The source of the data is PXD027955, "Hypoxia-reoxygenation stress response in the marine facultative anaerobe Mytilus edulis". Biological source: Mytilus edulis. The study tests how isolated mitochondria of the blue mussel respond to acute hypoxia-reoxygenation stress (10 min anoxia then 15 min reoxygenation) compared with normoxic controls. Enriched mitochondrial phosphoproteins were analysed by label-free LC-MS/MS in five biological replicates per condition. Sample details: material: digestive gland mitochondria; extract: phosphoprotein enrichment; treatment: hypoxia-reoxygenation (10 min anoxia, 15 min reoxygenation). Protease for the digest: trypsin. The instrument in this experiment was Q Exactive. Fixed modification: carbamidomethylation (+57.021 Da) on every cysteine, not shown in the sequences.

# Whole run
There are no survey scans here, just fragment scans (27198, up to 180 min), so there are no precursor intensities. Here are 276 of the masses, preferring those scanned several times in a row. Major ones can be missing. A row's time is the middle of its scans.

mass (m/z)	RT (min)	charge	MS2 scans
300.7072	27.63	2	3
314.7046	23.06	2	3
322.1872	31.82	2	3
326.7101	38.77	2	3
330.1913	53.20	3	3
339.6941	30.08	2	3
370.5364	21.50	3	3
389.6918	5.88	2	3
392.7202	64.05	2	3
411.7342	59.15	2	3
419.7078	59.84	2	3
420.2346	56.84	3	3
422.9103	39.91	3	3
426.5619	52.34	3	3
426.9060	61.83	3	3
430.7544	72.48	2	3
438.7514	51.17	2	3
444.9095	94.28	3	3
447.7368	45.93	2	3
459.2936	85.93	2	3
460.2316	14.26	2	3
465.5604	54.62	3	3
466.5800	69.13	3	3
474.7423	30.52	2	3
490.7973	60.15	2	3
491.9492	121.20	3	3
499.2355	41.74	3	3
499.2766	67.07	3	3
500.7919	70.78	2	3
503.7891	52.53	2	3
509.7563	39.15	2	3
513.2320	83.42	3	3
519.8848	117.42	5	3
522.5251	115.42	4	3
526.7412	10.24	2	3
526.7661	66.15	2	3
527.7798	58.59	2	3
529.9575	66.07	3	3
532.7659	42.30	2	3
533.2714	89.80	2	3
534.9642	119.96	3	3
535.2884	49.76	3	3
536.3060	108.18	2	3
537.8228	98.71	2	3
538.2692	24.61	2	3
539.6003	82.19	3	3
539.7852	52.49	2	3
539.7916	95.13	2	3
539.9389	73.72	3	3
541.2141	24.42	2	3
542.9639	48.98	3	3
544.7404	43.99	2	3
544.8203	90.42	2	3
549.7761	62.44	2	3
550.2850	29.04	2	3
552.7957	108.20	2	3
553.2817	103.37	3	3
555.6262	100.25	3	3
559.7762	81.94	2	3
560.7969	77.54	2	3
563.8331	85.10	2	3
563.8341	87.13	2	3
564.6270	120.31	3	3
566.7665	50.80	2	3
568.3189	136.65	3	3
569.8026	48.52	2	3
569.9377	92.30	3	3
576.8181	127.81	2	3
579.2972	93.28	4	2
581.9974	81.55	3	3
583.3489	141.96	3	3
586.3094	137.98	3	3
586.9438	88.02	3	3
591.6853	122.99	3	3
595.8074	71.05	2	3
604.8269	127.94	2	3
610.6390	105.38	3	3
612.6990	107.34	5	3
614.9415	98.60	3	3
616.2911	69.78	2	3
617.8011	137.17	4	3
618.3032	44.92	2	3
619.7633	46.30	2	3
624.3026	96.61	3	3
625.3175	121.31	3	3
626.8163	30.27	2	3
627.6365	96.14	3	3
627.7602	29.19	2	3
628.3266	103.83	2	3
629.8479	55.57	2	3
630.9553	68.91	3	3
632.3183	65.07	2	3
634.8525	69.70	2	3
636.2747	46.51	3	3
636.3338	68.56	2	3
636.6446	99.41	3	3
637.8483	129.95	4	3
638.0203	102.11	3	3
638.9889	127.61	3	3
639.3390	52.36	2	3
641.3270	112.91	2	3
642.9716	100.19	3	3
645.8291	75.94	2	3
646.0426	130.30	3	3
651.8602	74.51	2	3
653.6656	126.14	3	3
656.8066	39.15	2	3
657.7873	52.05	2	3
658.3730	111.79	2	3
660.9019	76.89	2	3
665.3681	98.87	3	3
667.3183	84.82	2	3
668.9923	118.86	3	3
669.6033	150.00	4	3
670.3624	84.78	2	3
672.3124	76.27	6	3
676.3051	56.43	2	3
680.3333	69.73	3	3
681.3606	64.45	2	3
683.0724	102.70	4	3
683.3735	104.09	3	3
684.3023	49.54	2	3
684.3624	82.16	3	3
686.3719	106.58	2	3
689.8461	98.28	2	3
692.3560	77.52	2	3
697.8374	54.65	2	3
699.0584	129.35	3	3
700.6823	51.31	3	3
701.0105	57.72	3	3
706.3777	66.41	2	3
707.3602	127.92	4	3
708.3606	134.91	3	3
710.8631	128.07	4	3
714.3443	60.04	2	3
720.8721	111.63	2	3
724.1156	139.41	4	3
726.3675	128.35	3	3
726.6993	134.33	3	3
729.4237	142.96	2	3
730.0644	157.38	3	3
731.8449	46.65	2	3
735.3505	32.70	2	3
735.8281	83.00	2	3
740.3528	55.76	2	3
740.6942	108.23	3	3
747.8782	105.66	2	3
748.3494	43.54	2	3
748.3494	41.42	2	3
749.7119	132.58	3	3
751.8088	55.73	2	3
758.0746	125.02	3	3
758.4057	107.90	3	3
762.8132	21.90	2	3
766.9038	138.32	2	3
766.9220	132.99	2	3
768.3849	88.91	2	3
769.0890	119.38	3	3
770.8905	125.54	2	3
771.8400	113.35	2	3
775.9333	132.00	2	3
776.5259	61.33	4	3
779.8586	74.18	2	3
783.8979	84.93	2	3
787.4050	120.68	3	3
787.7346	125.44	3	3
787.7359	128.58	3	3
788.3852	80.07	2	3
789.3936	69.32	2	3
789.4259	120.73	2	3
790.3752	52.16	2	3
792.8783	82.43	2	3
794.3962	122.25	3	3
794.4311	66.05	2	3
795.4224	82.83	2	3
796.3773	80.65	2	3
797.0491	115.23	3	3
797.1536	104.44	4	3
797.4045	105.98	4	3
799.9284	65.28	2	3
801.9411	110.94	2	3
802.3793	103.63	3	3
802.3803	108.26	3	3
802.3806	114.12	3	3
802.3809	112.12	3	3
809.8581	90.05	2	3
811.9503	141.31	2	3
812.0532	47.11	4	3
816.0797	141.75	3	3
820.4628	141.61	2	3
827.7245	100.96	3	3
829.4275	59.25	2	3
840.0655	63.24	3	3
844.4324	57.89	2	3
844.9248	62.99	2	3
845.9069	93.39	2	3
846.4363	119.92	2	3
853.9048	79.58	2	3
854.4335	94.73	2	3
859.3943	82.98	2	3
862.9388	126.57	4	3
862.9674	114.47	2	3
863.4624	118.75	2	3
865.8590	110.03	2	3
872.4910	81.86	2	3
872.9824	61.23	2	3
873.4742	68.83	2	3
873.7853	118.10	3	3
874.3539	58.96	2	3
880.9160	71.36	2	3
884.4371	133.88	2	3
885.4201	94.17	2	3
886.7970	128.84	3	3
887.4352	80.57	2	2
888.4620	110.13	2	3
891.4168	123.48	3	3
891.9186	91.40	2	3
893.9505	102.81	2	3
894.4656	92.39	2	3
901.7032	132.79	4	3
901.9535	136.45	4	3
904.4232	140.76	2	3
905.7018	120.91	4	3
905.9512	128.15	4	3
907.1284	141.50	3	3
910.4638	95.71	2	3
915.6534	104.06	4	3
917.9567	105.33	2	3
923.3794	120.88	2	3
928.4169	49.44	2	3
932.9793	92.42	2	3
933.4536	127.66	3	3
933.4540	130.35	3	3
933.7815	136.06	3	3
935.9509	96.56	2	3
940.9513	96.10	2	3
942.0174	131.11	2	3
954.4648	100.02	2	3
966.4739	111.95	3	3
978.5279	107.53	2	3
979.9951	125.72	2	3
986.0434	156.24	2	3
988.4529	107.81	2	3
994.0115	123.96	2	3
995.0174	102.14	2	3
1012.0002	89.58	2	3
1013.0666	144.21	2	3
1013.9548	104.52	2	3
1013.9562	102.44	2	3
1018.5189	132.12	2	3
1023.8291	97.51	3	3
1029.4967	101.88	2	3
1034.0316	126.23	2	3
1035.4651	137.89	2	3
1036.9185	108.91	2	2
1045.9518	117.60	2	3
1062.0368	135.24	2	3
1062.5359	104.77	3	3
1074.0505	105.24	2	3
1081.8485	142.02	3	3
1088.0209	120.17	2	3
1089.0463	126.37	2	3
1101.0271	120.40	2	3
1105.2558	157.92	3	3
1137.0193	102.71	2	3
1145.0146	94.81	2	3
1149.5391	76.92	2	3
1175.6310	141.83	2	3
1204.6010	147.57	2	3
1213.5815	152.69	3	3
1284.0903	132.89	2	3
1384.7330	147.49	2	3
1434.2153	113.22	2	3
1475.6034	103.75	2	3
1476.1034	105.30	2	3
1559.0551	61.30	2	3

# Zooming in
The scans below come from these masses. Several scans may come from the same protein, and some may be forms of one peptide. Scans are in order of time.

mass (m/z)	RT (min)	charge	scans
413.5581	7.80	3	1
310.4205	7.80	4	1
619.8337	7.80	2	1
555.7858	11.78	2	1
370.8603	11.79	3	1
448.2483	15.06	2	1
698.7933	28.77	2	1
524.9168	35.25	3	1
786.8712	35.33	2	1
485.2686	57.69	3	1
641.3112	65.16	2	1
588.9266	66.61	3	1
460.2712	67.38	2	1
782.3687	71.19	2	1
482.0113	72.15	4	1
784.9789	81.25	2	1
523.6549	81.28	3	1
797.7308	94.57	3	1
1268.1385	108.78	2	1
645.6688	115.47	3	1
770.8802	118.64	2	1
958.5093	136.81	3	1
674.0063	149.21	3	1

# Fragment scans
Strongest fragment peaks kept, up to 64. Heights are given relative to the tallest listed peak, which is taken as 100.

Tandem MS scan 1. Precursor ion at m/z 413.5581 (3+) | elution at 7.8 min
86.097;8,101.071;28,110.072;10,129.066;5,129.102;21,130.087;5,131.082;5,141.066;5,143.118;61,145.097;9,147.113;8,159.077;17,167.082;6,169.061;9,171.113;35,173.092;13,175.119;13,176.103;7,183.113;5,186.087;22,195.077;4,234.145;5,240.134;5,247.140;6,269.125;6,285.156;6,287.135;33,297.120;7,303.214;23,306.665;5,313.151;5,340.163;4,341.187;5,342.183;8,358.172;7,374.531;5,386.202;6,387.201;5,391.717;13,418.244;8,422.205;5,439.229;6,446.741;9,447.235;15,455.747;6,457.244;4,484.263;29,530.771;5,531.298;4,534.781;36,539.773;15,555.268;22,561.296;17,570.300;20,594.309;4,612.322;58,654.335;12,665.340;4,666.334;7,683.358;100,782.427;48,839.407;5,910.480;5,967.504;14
Sequence: VATGQVAGHDRK [high, 99%]
Fragment assignments:
101.071 imm Q
110.072 imm H
129.066 AG internal
129.102 y1-H2O
130.087 y1-NH3
131.082 TG-CO internal
141.066 TG-H2O internal
143.118 a2
145.097 AT-CO internal
147.113 y1
159.077 TG internal
171.113 b2
173.092 AT internal
186.087 GQ internal
269.125 TGQ-H2O internal
285.156 GQV internal
287.135 TGQ internal
303.214 y2
306.665 y5++
342.183 y6++
358.172 ATGQ internal
386.202 TGQV internal
391.717 y7++
418.244 y3
439.229 b5-H2O
446.741 y8-H2O++
447.235 y8-NH3++
455.747 y8++
457.244 b5
534.781 y10++
561.296 y11-H2O++
570.300 y11++
594.309 y5-H2O
612.322 y5
666.334 y6-NH3
683.358 y6
782.427 y7
910.480 y8
967.504 y9

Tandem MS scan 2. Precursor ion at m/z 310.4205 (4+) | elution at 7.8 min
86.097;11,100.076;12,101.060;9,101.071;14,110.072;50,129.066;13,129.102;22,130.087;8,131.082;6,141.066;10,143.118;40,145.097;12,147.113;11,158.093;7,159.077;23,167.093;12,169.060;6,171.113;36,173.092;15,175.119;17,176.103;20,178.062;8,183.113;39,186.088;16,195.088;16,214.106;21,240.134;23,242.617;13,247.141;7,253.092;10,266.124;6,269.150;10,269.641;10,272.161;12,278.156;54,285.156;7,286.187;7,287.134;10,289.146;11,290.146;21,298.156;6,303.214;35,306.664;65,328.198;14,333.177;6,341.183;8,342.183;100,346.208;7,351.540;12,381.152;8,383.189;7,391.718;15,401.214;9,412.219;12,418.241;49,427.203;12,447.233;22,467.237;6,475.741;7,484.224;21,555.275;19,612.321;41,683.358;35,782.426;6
Same neutral mass as scan 1, at another charge and at about the same time. Recurring here: scan 1's y2, y3, y5, y5++, y6, y6++, y7 and y7++.
Sequence: VATGQVAGHDRK [high, 99%]
Fragment assignments:
101.071 imm Q
110.072 imm H
129.066 AG internal
129.102 y1-H2O
130.087 y1-NH3
131.082 TG-CO internal
141.066 TG-H2O internal
143.118 a2
145.097 AT-CO internal
147.113 y1
158.093 GQ-CO internal
159.077 TG internal
167.093 GH-CO internal
171.113 b2
173.092 AT internal
186.088 GQ internal
195.088 GH internal
253.092 HD internal
266.124 AGH internal
269.150 y4-H2O++
269.641 y4-NH3++
272.161 b3
278.156 y4++
285.156 GQV internal
286.187 y2-NH3
287.134 TGQ internal
303.214 y2
306.664 y5++
333.177 y6-H2O++
342.183 y6++
381.152 AGHD internal
391.718 y7++
401.214 y3-NH3
418.241 y3
447.233 y8-NH3++
475.741 y9-NH3++
612.321 y5
683.358 y6
782.426 y7

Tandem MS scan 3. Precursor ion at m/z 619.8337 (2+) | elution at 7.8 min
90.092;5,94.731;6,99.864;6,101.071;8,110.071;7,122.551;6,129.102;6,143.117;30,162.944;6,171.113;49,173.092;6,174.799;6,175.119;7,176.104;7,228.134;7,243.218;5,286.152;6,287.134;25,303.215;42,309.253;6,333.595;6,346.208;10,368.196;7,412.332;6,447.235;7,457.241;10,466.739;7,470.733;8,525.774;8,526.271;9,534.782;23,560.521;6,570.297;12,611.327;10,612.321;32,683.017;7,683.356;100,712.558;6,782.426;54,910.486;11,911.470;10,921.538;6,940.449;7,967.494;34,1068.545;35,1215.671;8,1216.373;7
The same neutral mass as scan 2, at another charge and at about the same time. Shared peaks include scan 2's b2, y2, y5, y6 and y7.
Sequence: VATGQVAGHDRK [high, 99%]
Fragment assignments:
101.071 imm Q
110.071 imm H
129.102 y1-H2O
143.117 a2
171.113 b2
173.092 AT internal
228.134 QV internal
287.134 TGQ internal
303.215 y2
447.235 y8-NH3++
457.241 b5
525.774 y10-H2O++
526.271 y10-NH3++
534.782 y10++
570.297 y11++
611.327 parent-NH3++
612.321 y5
683.356 y6
782.426 y7
910.486 y8
967.494 y9
1068.545 y10

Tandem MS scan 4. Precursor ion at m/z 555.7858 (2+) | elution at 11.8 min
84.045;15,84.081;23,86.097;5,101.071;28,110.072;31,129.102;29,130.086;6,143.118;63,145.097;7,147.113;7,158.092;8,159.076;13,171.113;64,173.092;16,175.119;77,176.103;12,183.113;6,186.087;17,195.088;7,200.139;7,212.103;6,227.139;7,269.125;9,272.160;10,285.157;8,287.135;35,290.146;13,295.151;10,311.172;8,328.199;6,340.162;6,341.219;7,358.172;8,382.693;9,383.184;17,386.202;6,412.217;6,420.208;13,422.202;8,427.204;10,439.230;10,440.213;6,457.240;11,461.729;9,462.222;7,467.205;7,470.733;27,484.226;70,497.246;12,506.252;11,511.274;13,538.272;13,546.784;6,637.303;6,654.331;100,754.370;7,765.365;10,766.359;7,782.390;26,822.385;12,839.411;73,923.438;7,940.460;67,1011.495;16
Against scan 1, the neutral mass is about 128.10 Da lighter. Recurring here: that scan's b2 and b5. Moved by the same mass: that scan's y2 to 175.119 (y1 here), y3 to 290.146 (y2 here), y5 to 484.226 (y4 here), y7 to 654.331 (y6 here), y8 to 782.390 (y7 here).
Sequence: VATGQVAGHDR [high, 99%]
Fragment assignments:
84.045 imm Q-NH3
101.071 imm Q
110.072 imm H
143.118 a2
145.097 AT-CO internal
158.092 y1-NH3
159.076 TG internal
171.113 b2
173.092 AT internal
175.119 y1
186.087 GQ internal
195.088 GH internal
269.125 TGQ-H2O internal
272.160 b3
285.157 GQV internal
287.135 TGQ internal
290.146 y2
311.172 b4-H2O
358.172 ATGQ internal
382.693 y7-H2O++
383.184 y7-NH3++
386.202 TGQV internal
420.208 y8++
427.204 y3
439.230 b5-H2O
440.213 b5-NH3
457.240 b5
461.729 y9-H2O++
462.222 y9-NH3++
470.733 y9++
484.226 y4
497.246 y10-H2O++
506.252 y10++
546.784 parent-H2O++
637.303 y6-NH3
654.331 y6
765.365 y7-NH3
782.390 y7
822.385 y8-NH3
839.411 y8
923.438 y9-NH3
940.460 y9
1011.495 y10

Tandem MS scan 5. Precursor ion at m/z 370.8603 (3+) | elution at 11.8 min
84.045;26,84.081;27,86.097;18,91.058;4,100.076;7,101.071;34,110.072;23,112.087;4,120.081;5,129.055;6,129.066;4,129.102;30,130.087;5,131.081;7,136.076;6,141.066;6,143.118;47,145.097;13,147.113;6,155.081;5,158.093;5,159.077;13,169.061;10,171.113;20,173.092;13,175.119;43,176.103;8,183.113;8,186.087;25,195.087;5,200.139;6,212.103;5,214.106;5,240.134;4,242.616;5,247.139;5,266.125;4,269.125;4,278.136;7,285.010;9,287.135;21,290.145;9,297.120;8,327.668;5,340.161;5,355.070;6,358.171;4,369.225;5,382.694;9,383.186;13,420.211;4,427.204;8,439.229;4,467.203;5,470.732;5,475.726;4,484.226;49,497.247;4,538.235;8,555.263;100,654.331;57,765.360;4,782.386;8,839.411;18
Same neutral mass as scan 4, at another charge and at about the same time. The peaks in common include scan 4's y2, y3, y4, y6, y7, y8, y8++ and y9++.
Sequence: VATGQVAGHDR [high, 99%]
Fragment assignments:
84.045 imm Q-NH3
101.071 imm Q
110.072 imm H
112.087 imm R-NH3
129.066 AG internal
131.081 TG-CO internal
141.066 TG-H2O internal
143.118 a2
145.097 AT-CO internal
155.081 AT-H2O internal
158.093 y1-NH3
159.077 TG internal
171.113 b2
173.092 AT internal
175.119 y1
186.087 GQ internal
195.087 GH internal
214.106 y3++
242.616 y4++
266.125 AGH internal
269.125 TGQ-H2O internal
278.136 y5++
287.135 TGQ internal
290.145 y2
327.668 y6++
358.171 ATGQ internal
382.694 y7-H2O++
383.186 y7-NH3++
420.211 y8++
427.204 y3
439.229 b5-H2O
467.203 y4-NH3
470.732 y9++
484.226 y4
497.247 y10-H2O++
538.235 y5-NH3
555.263 y5
654.331 y6
765.360 y7-NH3
782.386 y7
839.411 y8

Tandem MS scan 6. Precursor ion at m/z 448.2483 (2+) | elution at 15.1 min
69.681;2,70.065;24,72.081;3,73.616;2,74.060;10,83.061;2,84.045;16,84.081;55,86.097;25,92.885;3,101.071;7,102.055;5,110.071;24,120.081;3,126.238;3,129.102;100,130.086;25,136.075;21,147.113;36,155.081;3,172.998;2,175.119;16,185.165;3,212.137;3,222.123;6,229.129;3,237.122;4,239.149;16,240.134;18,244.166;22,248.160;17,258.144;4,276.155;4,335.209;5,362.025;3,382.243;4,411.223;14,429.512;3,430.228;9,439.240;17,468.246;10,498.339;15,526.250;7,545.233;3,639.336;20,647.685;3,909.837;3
Sequence: QKLDYTK [fairly high, 90%]
Fragment assignments:
74.060 imm T
84.045 imm Q-NH3
84.081 imm K-NH3
86.097 imm L/I
101.071 a1
129.102 y1-H2O
130.086 y1-NH3
136.075 imm Y
147.113 y1
239.149 b2-H2O
240.134 b2-NH3
248.160 y2
411.223 y3
439.240 parent-H2O++
468.246 b4-NH3
526.250 y4
639.336 y5

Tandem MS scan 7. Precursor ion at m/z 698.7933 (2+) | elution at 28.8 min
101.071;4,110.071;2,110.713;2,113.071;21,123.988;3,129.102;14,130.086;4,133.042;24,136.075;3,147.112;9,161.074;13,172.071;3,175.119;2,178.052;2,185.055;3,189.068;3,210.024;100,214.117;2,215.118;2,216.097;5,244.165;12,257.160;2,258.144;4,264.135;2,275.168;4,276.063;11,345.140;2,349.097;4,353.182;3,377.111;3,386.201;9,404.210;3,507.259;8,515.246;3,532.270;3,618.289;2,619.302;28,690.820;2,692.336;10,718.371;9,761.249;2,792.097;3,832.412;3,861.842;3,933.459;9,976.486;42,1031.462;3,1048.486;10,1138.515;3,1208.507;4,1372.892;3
Sequence: GMCDTNVSQEQK [high, 99%]
Fragment assignments:
101.071 imm Q
129.102 y1-H2O
130.086 y1-NH3
133.042 imm C(cam)
147.112 y1
161.074 a2
189.068 b2
257.160 y2-H2O
258.144 y2-NH3
275.168 y2
345.140 SQE internal
349.097 b3
377.111 CDT internal
386.201 y3-H2O
404.210 y3
515.246 y4-NH3
532.270 y4
619.302 y5
718.371 y6
761.249 b7-NH3
832.412 y7
933.459 y8
1031.462 y9-NH3
1048.486 y9
1208.507 y10

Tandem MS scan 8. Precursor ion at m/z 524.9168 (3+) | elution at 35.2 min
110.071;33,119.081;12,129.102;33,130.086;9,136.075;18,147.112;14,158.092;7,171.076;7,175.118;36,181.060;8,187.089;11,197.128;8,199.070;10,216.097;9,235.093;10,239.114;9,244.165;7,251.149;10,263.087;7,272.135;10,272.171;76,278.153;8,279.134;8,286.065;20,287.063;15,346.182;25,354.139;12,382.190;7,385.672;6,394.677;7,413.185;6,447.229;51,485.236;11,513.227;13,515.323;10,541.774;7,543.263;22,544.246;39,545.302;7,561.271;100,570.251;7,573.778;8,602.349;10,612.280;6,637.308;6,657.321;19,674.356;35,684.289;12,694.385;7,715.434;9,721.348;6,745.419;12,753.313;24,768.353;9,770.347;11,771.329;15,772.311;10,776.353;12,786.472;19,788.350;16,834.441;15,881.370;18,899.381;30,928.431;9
Sequence: MMLHGGGSQLNTGNR [high, 99%]
Fragment assignments:
110.071 imm H
158.092 y1-NH3
175.118 y1
216.097 SQ internal
235.093 a2
251.149 LH internal
263.087 b2
272.135 y2-NH3
346.182 y3
382.190 MLH internal
447.229 y4
485.236 a4
513.227 b4
543.263 y5-H2O
544.246 y5-NH3
561.271 y5
570.251 b5
674.356 y6
684.289 b7
721.348 y14++
753.313 b8-H2O
771.329 b8
881.370 b9-H2O
899.381 b9

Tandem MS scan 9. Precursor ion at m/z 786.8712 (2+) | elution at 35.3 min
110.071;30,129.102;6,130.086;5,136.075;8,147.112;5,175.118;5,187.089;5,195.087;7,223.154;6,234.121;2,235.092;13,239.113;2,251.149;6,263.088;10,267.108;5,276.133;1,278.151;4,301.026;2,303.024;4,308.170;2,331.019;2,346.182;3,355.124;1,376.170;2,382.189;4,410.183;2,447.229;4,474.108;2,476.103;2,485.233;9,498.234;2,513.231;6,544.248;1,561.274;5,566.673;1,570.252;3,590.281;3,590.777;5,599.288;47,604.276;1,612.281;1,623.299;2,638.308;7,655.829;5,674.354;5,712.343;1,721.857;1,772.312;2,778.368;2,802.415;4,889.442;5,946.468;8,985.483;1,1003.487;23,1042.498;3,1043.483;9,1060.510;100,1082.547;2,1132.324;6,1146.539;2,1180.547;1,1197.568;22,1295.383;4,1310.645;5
Same neutral mass as scan 8, in a different charge state and at about the same time. Recurring here: scan 8's b2, b4, b5, y1, y3, y4, y5 and y6.
Sequence: MMLHGGGSQLNTGNR [high, 99%]
Fragment assignments:
110.071 imm H
175.118 y1
195.087 HG internal
223.154 LH-CO internal
235.092 a2
251.149 LH internal
263.088 b2
308.170 LHG internal
346.182 y3
376.170 b3
382.189 MLH internal
447.229 y4
485.233 a4
513.231 b4
544.248 y5-NH3
561.274 y5
570.252 b5
590.281 y12-H2O++
590.777 y12-NH3++
599.288 y12++
655.829 y13++
674.354 y6
712.343 y14-H2O++
802.415 y7
889.442 y8
946.468 y9
985.483 y10-H2O
1003.487 y10
1042.498 y11-H2O
1043.483 y11-NH3
1060.510 y11
1180.547 y12-NH3
1197.568 y12
1310.645 y13

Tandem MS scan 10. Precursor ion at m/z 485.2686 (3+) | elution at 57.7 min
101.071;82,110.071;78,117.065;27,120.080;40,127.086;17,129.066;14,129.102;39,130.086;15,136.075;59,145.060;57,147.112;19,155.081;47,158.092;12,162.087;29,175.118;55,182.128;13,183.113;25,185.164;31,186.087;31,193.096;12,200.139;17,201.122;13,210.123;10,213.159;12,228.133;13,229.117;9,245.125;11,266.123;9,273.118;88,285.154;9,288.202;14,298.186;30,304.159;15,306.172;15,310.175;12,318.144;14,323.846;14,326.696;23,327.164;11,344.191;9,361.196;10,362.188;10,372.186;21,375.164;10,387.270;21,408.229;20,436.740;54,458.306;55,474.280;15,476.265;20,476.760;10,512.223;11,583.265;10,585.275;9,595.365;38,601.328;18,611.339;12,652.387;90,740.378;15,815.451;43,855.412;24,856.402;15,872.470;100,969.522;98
Sequence: SGQVIPGYGHAVLR [high, 99%]
Fragment assignments:
101.071 imm Q
110.071 imm H
117.065 a2
127.086 PG-CO internal
136.075 imm Y
145.060 b2
155.081 PG internal
158.092 y1-NH3
175.118 y1
185.164 VI-CO internal
186.087 GQ internal
200.139 QV-CO internal
213.159 VI internal
228.133 QV internal
245.125 a3
266.123 GHA internal
273.118 b3
285.154 GQV internal
288.202 y2
298.186 y5++
318.144 PGY internal
326.696 y6++
344.191 a4
372.186 b4
375.164 PGYG internal
387.270 y3
408.229 y7++
436.740 y8++
458.306 y4
512.223 PGYGH internal
595.365 y5
652.387 y6
815.451 y7
872.470 y8
969.522 y9

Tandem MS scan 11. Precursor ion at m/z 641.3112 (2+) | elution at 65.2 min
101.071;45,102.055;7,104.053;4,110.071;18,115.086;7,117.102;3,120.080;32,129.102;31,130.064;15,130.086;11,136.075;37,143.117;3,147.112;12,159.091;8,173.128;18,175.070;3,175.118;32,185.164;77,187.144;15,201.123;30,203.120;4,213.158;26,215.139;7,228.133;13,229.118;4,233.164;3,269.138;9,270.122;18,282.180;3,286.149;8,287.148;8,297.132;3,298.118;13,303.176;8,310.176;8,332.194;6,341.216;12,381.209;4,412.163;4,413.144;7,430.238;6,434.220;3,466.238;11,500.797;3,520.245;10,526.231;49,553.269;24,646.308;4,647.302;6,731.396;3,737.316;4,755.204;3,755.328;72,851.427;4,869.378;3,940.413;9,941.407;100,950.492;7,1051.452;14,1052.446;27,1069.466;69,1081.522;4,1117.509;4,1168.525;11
Sequence: IVQWDSSYQR [high, 99%]
Fragment assignments:
101.071 imm Q
136.075 imm Y
159.091 imm W
175.070 SS internal
175.118 y1
185.164 a2
213.158 b2
228.133 VQ internal
286.149 y2-NH3
303.176 y2
341.216 b3
466.238 y3
526.231 y8-H2O++
553.269 y4
737.316 y6-H2O
755.328 y6
941.407 y7
1051.452 y8-H2O
1052.446 y8-NH3
1069.466 y8
1168.525 y9

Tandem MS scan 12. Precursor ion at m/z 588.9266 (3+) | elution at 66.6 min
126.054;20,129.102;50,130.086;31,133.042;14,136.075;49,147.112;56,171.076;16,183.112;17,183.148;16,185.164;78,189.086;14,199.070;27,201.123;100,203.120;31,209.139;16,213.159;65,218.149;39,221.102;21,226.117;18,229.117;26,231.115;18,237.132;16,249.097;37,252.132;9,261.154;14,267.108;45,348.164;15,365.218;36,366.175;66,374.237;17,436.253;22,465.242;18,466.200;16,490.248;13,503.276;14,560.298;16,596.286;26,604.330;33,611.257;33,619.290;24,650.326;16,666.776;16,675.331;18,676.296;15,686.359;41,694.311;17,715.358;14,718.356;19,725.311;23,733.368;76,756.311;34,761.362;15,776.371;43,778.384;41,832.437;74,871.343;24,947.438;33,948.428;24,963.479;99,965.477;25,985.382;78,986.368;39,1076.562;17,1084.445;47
Sequence: ESVVEHVNDCCAFAK [high, 99%]
Fragment assignments:
129.102 y1-H2O
130.086 y1-NH3
133.042 imm C(cam)
147.112 y1
183.112 y3++
189.086 a2
199.070 b2-H2O
201.123 y2-NH3
218.149 y2
348.164 VEH-H2O internal
365.218 y3
366.175 VEH internal
436.253 y4
465.242 VVEH internal
466.200 HVND internal
596.286 y5
611.257 y10++
666.776 y11-H2O++
725.311 y12++
756.311 y6
871.343 y7
985.382 y8
1084.445 y9
Further peaks fit a co-eluting peptide: VLMVETENIK [z=2] - b2 213.159, y3 374.237, y4 503.276, y5 604.330, y6 733.368, y7 832.437, y8 963.479, y9 1076.562

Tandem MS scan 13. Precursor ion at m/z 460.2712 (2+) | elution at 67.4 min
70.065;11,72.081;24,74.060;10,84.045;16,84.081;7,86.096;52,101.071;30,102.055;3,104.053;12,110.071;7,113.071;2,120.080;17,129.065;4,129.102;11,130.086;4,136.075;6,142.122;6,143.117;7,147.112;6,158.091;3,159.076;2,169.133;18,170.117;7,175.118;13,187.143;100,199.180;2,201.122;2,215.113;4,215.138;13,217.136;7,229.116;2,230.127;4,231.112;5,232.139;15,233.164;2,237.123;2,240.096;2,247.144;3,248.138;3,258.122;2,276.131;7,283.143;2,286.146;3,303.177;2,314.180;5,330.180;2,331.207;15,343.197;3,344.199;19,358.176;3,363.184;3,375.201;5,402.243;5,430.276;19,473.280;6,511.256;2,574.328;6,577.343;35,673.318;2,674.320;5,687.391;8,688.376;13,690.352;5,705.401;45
Sequence: TIQFVVGR [high, 99%]
Fragment assignments:
72.081 imm V
74.060 a1
84.045 imm Q-NH3
86.096 imm L/I
101.071 imm Q
120.080 imm F
158.091 y1-NH3
175.118 y1
187.143 a2
215.113 y2-NH3
215.138 b2
232.139 y2
247.144 FV internal
248.138 QF-CO internal
276.131 QF internal
314.180 y3-NH3
331.207 y3
343.197 b3
375.201 QFV internal
430.276 y4
577.343 y5
688.376 y6-NH3
705.401 y6

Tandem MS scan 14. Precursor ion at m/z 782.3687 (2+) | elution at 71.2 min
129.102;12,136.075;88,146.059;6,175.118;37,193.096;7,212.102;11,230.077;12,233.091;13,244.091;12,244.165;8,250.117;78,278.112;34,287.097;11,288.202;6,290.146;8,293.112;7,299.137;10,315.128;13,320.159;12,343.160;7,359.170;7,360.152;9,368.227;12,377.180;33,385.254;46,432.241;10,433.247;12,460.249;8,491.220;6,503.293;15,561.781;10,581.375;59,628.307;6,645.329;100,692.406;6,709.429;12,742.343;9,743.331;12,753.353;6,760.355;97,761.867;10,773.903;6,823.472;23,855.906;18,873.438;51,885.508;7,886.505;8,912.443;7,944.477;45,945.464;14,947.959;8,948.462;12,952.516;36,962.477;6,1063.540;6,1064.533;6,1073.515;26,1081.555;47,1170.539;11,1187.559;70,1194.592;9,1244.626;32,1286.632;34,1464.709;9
Sequence: NYVNEAIN[Deamidated]GQGIDR [high, 99%]
Fragment assignments:
136.075 imm Y
175.118 y1
244.091 NE internal
250.117 a2
278.112 b2
290.146 y2
315.128 NEA internal
343.160 VNE internal
359.170 b3-H2O
360.152 b3-NH3
377.180 b3
460.249 y4
491.220 b4
628.307 y6-NH3
645.329 y6
742.343 y7-H2O
743.331 y7-NH3
760.355 y7
873.438 y8
944.477 y9
1073.515 y10
1170.539 y11-NH3
1187.559 y11
1286.632 y12

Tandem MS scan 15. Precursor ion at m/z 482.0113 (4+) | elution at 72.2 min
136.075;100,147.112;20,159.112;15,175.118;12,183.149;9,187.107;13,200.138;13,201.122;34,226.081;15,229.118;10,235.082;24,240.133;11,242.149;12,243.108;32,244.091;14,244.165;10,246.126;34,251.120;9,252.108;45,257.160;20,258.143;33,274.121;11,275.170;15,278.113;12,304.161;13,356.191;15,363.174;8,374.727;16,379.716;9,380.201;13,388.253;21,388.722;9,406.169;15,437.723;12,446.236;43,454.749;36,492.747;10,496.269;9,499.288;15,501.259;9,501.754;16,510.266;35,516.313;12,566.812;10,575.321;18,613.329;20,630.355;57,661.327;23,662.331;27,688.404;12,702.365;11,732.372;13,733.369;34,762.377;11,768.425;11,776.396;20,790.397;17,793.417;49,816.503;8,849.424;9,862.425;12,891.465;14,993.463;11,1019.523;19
Sequence: NHKPLSVDQIYNQLQK [high, 99%]
Fragment assignments:
136.075 imm Y
147.112 y1
159.112 SV-CO internal
187.107 SV internal
201.122 LS internal
235.082 b2-NH3
242.149 QI internal
243.108 NQ internal
244.091 DQ internal
252.108 b2
257.160 y2-H2O
258.143 y2-NH3
275.170 y2
278.113 YN internal
356.191 NQL internal
363.174 b3-NH3
379.716 b7-H2O++
380.201 b3
388.253 y3
388.722 b7++
406.169 YNQ internal
437.723 b8-NH3++
446.236 b8++
499.288 y4-NH3
501.259 b9-H2O++
501.754 b9-NH3++
510.266 b9++
516.313 y4
566.812 b10++
613.329 y5-NH3
630.355 y5
776.396 y6-NH3
793.417 y6
891.465 b8
1019.523 b9

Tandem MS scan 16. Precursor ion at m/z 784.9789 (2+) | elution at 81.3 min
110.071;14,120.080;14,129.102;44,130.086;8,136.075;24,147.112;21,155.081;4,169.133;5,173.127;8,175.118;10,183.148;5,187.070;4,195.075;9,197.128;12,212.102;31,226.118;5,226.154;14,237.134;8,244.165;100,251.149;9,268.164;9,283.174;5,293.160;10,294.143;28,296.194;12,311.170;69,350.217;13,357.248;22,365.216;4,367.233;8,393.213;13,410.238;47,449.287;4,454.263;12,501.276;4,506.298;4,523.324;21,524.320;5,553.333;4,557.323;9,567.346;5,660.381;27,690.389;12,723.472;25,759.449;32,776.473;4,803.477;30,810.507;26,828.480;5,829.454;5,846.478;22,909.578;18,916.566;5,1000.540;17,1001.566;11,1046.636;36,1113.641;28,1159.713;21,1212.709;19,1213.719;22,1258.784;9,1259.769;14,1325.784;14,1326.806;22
Sequence: NPVVIHVSPGIVLPK [high, 99%]
Fragment assignments:
110.071 imm H
129.102 y1-H2O
130.086 y1-NH3
147.112 y1
155.081 PG internal
169.133 PV-CO internal
195.075 b2-NH3
197.128 PV internal
212.102 b2
226.154 y2-H2O
237.134 HV internal
244.165 y2
251.149 IH internal
268.164 PGI internal
283.174 a3
293.160 b3-H2O
294.143 b3-NH3
296.194 PVV internal
311.170 b3
350.217 VIH internal
357.248 y3
367.233 PGIV internal
393.213 b4-NH3
410.238 b4
449.287 VVIH internal
506.298 b5-NH3
523.324 b5
557.323 b11++
660.381 b6
723.472 y7
759.449 b7
776.473 parent-NH3++
810.507 y8
829.454 b8-NH3
846.478 b8
909.578 y9
1046.636 y10
1113.641 b11
1159.713 y11
1212.709 b12
1213.719 b12 iso1
1258.784 y12
1325.784 b13

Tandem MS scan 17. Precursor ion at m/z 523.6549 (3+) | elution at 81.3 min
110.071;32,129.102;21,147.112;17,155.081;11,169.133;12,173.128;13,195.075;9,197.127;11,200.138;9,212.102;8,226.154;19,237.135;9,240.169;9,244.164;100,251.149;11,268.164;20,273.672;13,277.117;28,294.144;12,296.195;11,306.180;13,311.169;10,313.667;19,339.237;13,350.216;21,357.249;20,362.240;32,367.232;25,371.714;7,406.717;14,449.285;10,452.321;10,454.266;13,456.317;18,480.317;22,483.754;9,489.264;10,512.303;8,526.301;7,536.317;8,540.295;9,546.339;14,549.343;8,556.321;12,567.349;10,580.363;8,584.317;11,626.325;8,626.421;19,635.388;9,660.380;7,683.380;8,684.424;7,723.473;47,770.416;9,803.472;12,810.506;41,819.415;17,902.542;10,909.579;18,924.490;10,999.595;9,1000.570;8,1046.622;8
Same neutral mass as scan 16, at another charge and at about the same time. The peaks in common include that scan's b6, y1, y2, y3, y7, y8, y9 and y10.
Sequence: NPVVIHVSPGIVLPK [high, 99%]
Fragment assignments:
110.071 imm H
129.102 y1-H2O
147.112 y1
155.081 PG internal
169.133 PV-CO internal
195.075 b2-NH3
197.127 PV internal
212.102 b2
226.154 y2-H2O
237.135 HV internal
244.164 y2
251.149 IH internal
268.164 PGI internal
294.144 b3-NH3
296.195 PVV internal
311.169 b3
339.237 y3-H2O
350.216 VIH internal
357.249 y3
362.240 y7++
367.232 PGIV internal
371.714 b7-NH3++
449.285 VVIH internal
456.317 y4
480.317 PGIVL internal
546.339 PVVIH internal
580.363 y11++
626.421 y6
660.380 b6
723.473 y7
810.506 y8
909.579 y9
1046.622 y10

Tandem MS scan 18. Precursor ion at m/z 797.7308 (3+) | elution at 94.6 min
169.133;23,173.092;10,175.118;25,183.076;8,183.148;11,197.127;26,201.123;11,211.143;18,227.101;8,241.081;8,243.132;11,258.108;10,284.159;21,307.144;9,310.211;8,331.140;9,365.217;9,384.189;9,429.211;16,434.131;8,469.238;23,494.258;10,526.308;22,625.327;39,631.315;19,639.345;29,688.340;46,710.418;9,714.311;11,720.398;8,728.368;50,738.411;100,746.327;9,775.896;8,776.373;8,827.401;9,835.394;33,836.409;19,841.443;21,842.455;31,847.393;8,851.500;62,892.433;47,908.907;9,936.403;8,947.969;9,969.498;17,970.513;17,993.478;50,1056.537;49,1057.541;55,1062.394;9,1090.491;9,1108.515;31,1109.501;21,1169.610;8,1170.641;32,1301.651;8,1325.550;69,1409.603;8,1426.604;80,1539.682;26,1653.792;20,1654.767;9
Sequence: IPVSGQGVLITGCDTGFGHEFAK as its M+1 isotope [high, 99%]
Fragment assignments:
169.133 PV-CO internal
183.148 a2
197.127 PV internal
201.123 y2-NH3
211.143 b2
284.159 PVS internal
310.211 b3
365.217 y3
434.131 TGCD internal
469.238 PVSGQ internal
494.258 y4
631.315 y5
639.345 b7
688.340 y6
710.418 a8
720.398 b8-H2O
738.411 b8
835.394 y7
851.500 b9
892.433 y8
993.478 y9
1090.491 y10-H2O
1108.515 y10
1325.550 y12
1426.604 y13
1539.682 y14

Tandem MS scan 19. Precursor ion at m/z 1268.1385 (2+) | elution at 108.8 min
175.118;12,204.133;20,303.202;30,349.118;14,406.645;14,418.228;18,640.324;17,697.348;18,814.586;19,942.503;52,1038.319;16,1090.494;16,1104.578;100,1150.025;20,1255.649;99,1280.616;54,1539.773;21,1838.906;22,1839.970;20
Sequence: GSQDPVLAVEFHPSEPNSIIDVGK [fairly high, 90%]
Fragment assignments:
204.133 y2
303.202 y3
418.228 y4
640.324 PNSIID internal
697.348 b7
1255.649 y12
1280.616 b12
1539.773 y14
1838.906 y17

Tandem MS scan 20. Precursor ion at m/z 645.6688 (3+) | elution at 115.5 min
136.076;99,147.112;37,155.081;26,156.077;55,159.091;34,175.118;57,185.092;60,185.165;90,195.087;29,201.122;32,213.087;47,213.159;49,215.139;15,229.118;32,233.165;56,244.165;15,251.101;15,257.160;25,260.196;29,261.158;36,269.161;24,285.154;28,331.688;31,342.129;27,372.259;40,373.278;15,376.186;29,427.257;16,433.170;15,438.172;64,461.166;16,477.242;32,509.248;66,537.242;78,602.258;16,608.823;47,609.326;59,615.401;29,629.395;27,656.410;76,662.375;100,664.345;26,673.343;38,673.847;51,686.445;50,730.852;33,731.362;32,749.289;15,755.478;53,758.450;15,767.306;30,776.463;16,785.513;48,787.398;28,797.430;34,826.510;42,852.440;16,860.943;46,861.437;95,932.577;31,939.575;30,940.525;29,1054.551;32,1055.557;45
Sequence: unknown

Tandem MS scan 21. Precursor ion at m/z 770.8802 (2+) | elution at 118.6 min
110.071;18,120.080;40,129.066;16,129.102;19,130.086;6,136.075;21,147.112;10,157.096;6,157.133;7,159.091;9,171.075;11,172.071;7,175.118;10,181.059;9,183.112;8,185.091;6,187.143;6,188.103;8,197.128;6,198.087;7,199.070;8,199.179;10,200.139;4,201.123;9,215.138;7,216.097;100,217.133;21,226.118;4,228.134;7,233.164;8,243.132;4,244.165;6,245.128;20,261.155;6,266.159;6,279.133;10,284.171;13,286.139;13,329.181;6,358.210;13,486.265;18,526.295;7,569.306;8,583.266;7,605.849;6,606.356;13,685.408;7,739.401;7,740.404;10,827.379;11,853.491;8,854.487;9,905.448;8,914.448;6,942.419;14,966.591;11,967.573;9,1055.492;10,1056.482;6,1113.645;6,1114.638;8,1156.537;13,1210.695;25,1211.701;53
Sequence: VGEVTLDMIYGGMR [high, 99%]
Fragment assignments:
129.102 a2
136.075 imm Y
157.096 b2
175.118 y1
286.139 b3
486.265 b5
583.266 y5
827.379 y7
942.419 y8
1055.492 y9
1156.537 y10

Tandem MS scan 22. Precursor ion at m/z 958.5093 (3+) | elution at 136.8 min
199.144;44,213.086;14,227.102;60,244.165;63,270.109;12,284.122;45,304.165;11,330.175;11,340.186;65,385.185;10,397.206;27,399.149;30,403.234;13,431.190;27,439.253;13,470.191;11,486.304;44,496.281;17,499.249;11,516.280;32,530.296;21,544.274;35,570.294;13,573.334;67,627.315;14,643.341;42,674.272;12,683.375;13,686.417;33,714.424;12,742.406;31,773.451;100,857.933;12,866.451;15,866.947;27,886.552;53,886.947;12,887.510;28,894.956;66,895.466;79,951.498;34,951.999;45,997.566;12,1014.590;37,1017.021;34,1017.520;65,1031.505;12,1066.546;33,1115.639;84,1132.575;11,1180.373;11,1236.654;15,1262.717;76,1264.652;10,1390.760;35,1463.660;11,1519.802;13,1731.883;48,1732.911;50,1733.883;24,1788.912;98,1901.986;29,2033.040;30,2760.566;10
Sequence: no reliable match

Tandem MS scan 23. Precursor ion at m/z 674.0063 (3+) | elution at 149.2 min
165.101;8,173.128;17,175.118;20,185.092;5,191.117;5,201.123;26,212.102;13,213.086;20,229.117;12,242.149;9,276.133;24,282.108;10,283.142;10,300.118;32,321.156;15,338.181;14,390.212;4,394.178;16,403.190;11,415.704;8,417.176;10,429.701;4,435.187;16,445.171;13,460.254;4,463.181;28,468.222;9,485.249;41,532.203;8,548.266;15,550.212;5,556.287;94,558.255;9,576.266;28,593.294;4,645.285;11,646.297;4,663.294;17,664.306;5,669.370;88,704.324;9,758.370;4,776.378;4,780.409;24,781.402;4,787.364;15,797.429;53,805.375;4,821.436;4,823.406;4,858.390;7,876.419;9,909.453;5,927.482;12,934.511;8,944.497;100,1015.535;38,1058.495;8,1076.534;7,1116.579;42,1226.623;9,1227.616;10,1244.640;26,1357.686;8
Sequence: LSPDSYIQTAFQLAFYR [fairly high, 90%]
Fragment assignments:
173.128 a2
175.118 y1
185.092 SP internal
201.123 b2
213.086 PD internal
242.149 IQ internal
276.133 FQ internal
282.108 SPD-H2O internal
300.118 SPD internal
321.156 y2-NH3
338.181 y2
460.254 AFQL internal
463.181 PDSY internal
468.222 y3-NH3
485.249 y3
556.287 y4
576.266 PDSYI internal
645.285 b6-H2O
663.294 b6
669.370 y5
704.324 PDSYIQ internal
758.370 b7-H2O
776.378 b7
780.409 y6-NH3
797.429 y6
944.497 y7
1015.535 y8
1116.579 y9
1226.623 y10-H2O
1227.616 y10-NH3
1244.640 y10

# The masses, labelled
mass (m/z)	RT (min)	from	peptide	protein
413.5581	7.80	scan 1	VATGQVAGHDRK	EML1_2 (A0A8S3VAL6)
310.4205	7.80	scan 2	VATGQVAGHDRK	EML1_2 (A0A8S3VAL6)
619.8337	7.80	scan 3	VATGQVAGHDRK	EML1_2 (A0A8S3VAL6)
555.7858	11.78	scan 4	VATGQVAGHDR	EML1_2 (A0A8S3VAL6)
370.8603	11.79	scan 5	VATGQVAGHDR	EML1_2 (A0A8S3VAL6)
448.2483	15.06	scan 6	QKLDYTK	-
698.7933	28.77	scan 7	GMCDTNVSQEQK	Carnitine O-acetyltransferase (A0A8S3VE65)
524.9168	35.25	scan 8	MMLHGGGSQLNTGNR	Carnitine O-acetyltransferase (A0A8S3VE65)
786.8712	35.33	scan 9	MMLHGGGSQLNTGNR	Carnitine O-acetyltransferase (A0A8S3VE65)
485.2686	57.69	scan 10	SGQVIPGYGHAVLR	Citrate synthase (A0A8S3QET5)
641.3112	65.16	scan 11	IVQWDSSYQR	EML1_2 (A0A8S3VAL6)
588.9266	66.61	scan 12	ESVVEHVNDCCAFAK	SLC16A10 (A0A8S3QAX6)
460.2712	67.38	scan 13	TIQFVVGR	Carnitine O-acetyltransferase (A0A8S3VE65)
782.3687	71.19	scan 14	NYVNEAIN[Deamidated]GQGIDR	Carnitine O-acetyltransferase (A0A8S3VE65)
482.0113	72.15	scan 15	NHKPLSVDQIYNQLQK	Carnitine O-acetyltransferase (A0A8S3VE65)
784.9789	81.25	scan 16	NPVVIHVSPGIVLPK	Carnitine O-acetyltransferase (A0A8S3VE65)
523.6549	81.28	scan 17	NPVVIHVSPGIVLPK	Carnitine O-acetyltransferase (A0A8S3VE65)
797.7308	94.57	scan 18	IPVSGQGVLITGCDTGFGHEFAK as its M+1 isotope	E1.1.1.30 (A0A8S3QE46)
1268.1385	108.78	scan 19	GSQDPVLAVEFHPSEPNSIIDVGK	EML1_2 (A0A8S3VAL6)
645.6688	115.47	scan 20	unknown	-
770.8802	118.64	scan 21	VGEVTLDMIYGGMR	Citrate synthase (A0A8S3QET5)
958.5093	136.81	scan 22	unknown	-
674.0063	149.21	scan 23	LSPDSYIQTAFQLAFYR	Carnitine O-acetyltransferase (A0A8S3VE65)

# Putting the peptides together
- Scans 1, 2, 3, 4, 5, 11 and 19: 4 peptides of EML1_2 (MEDL_64875, A0A8S3VAL6). These scans cover residues 13-24, 103-126 and 182-191 of its 588 residues.
- Scans 7, 8, 9, 13, 14, 15, 16, 17 and 23: 7 peptides of Carnitine O-acetyltransferase (MEDL_67264, A0A8S3VE65). These scans cover residues 60-74, 169-184, 254-268, 273-280, 374-390, 428-439 and 452-465 of its 573 residues.
- Scans 10 and 21: 2 peptides of Citrate synthase (MEDL_8294, A0A8S3QET5). These scans cover residues 62-75 and 342-355 of its 469 residues.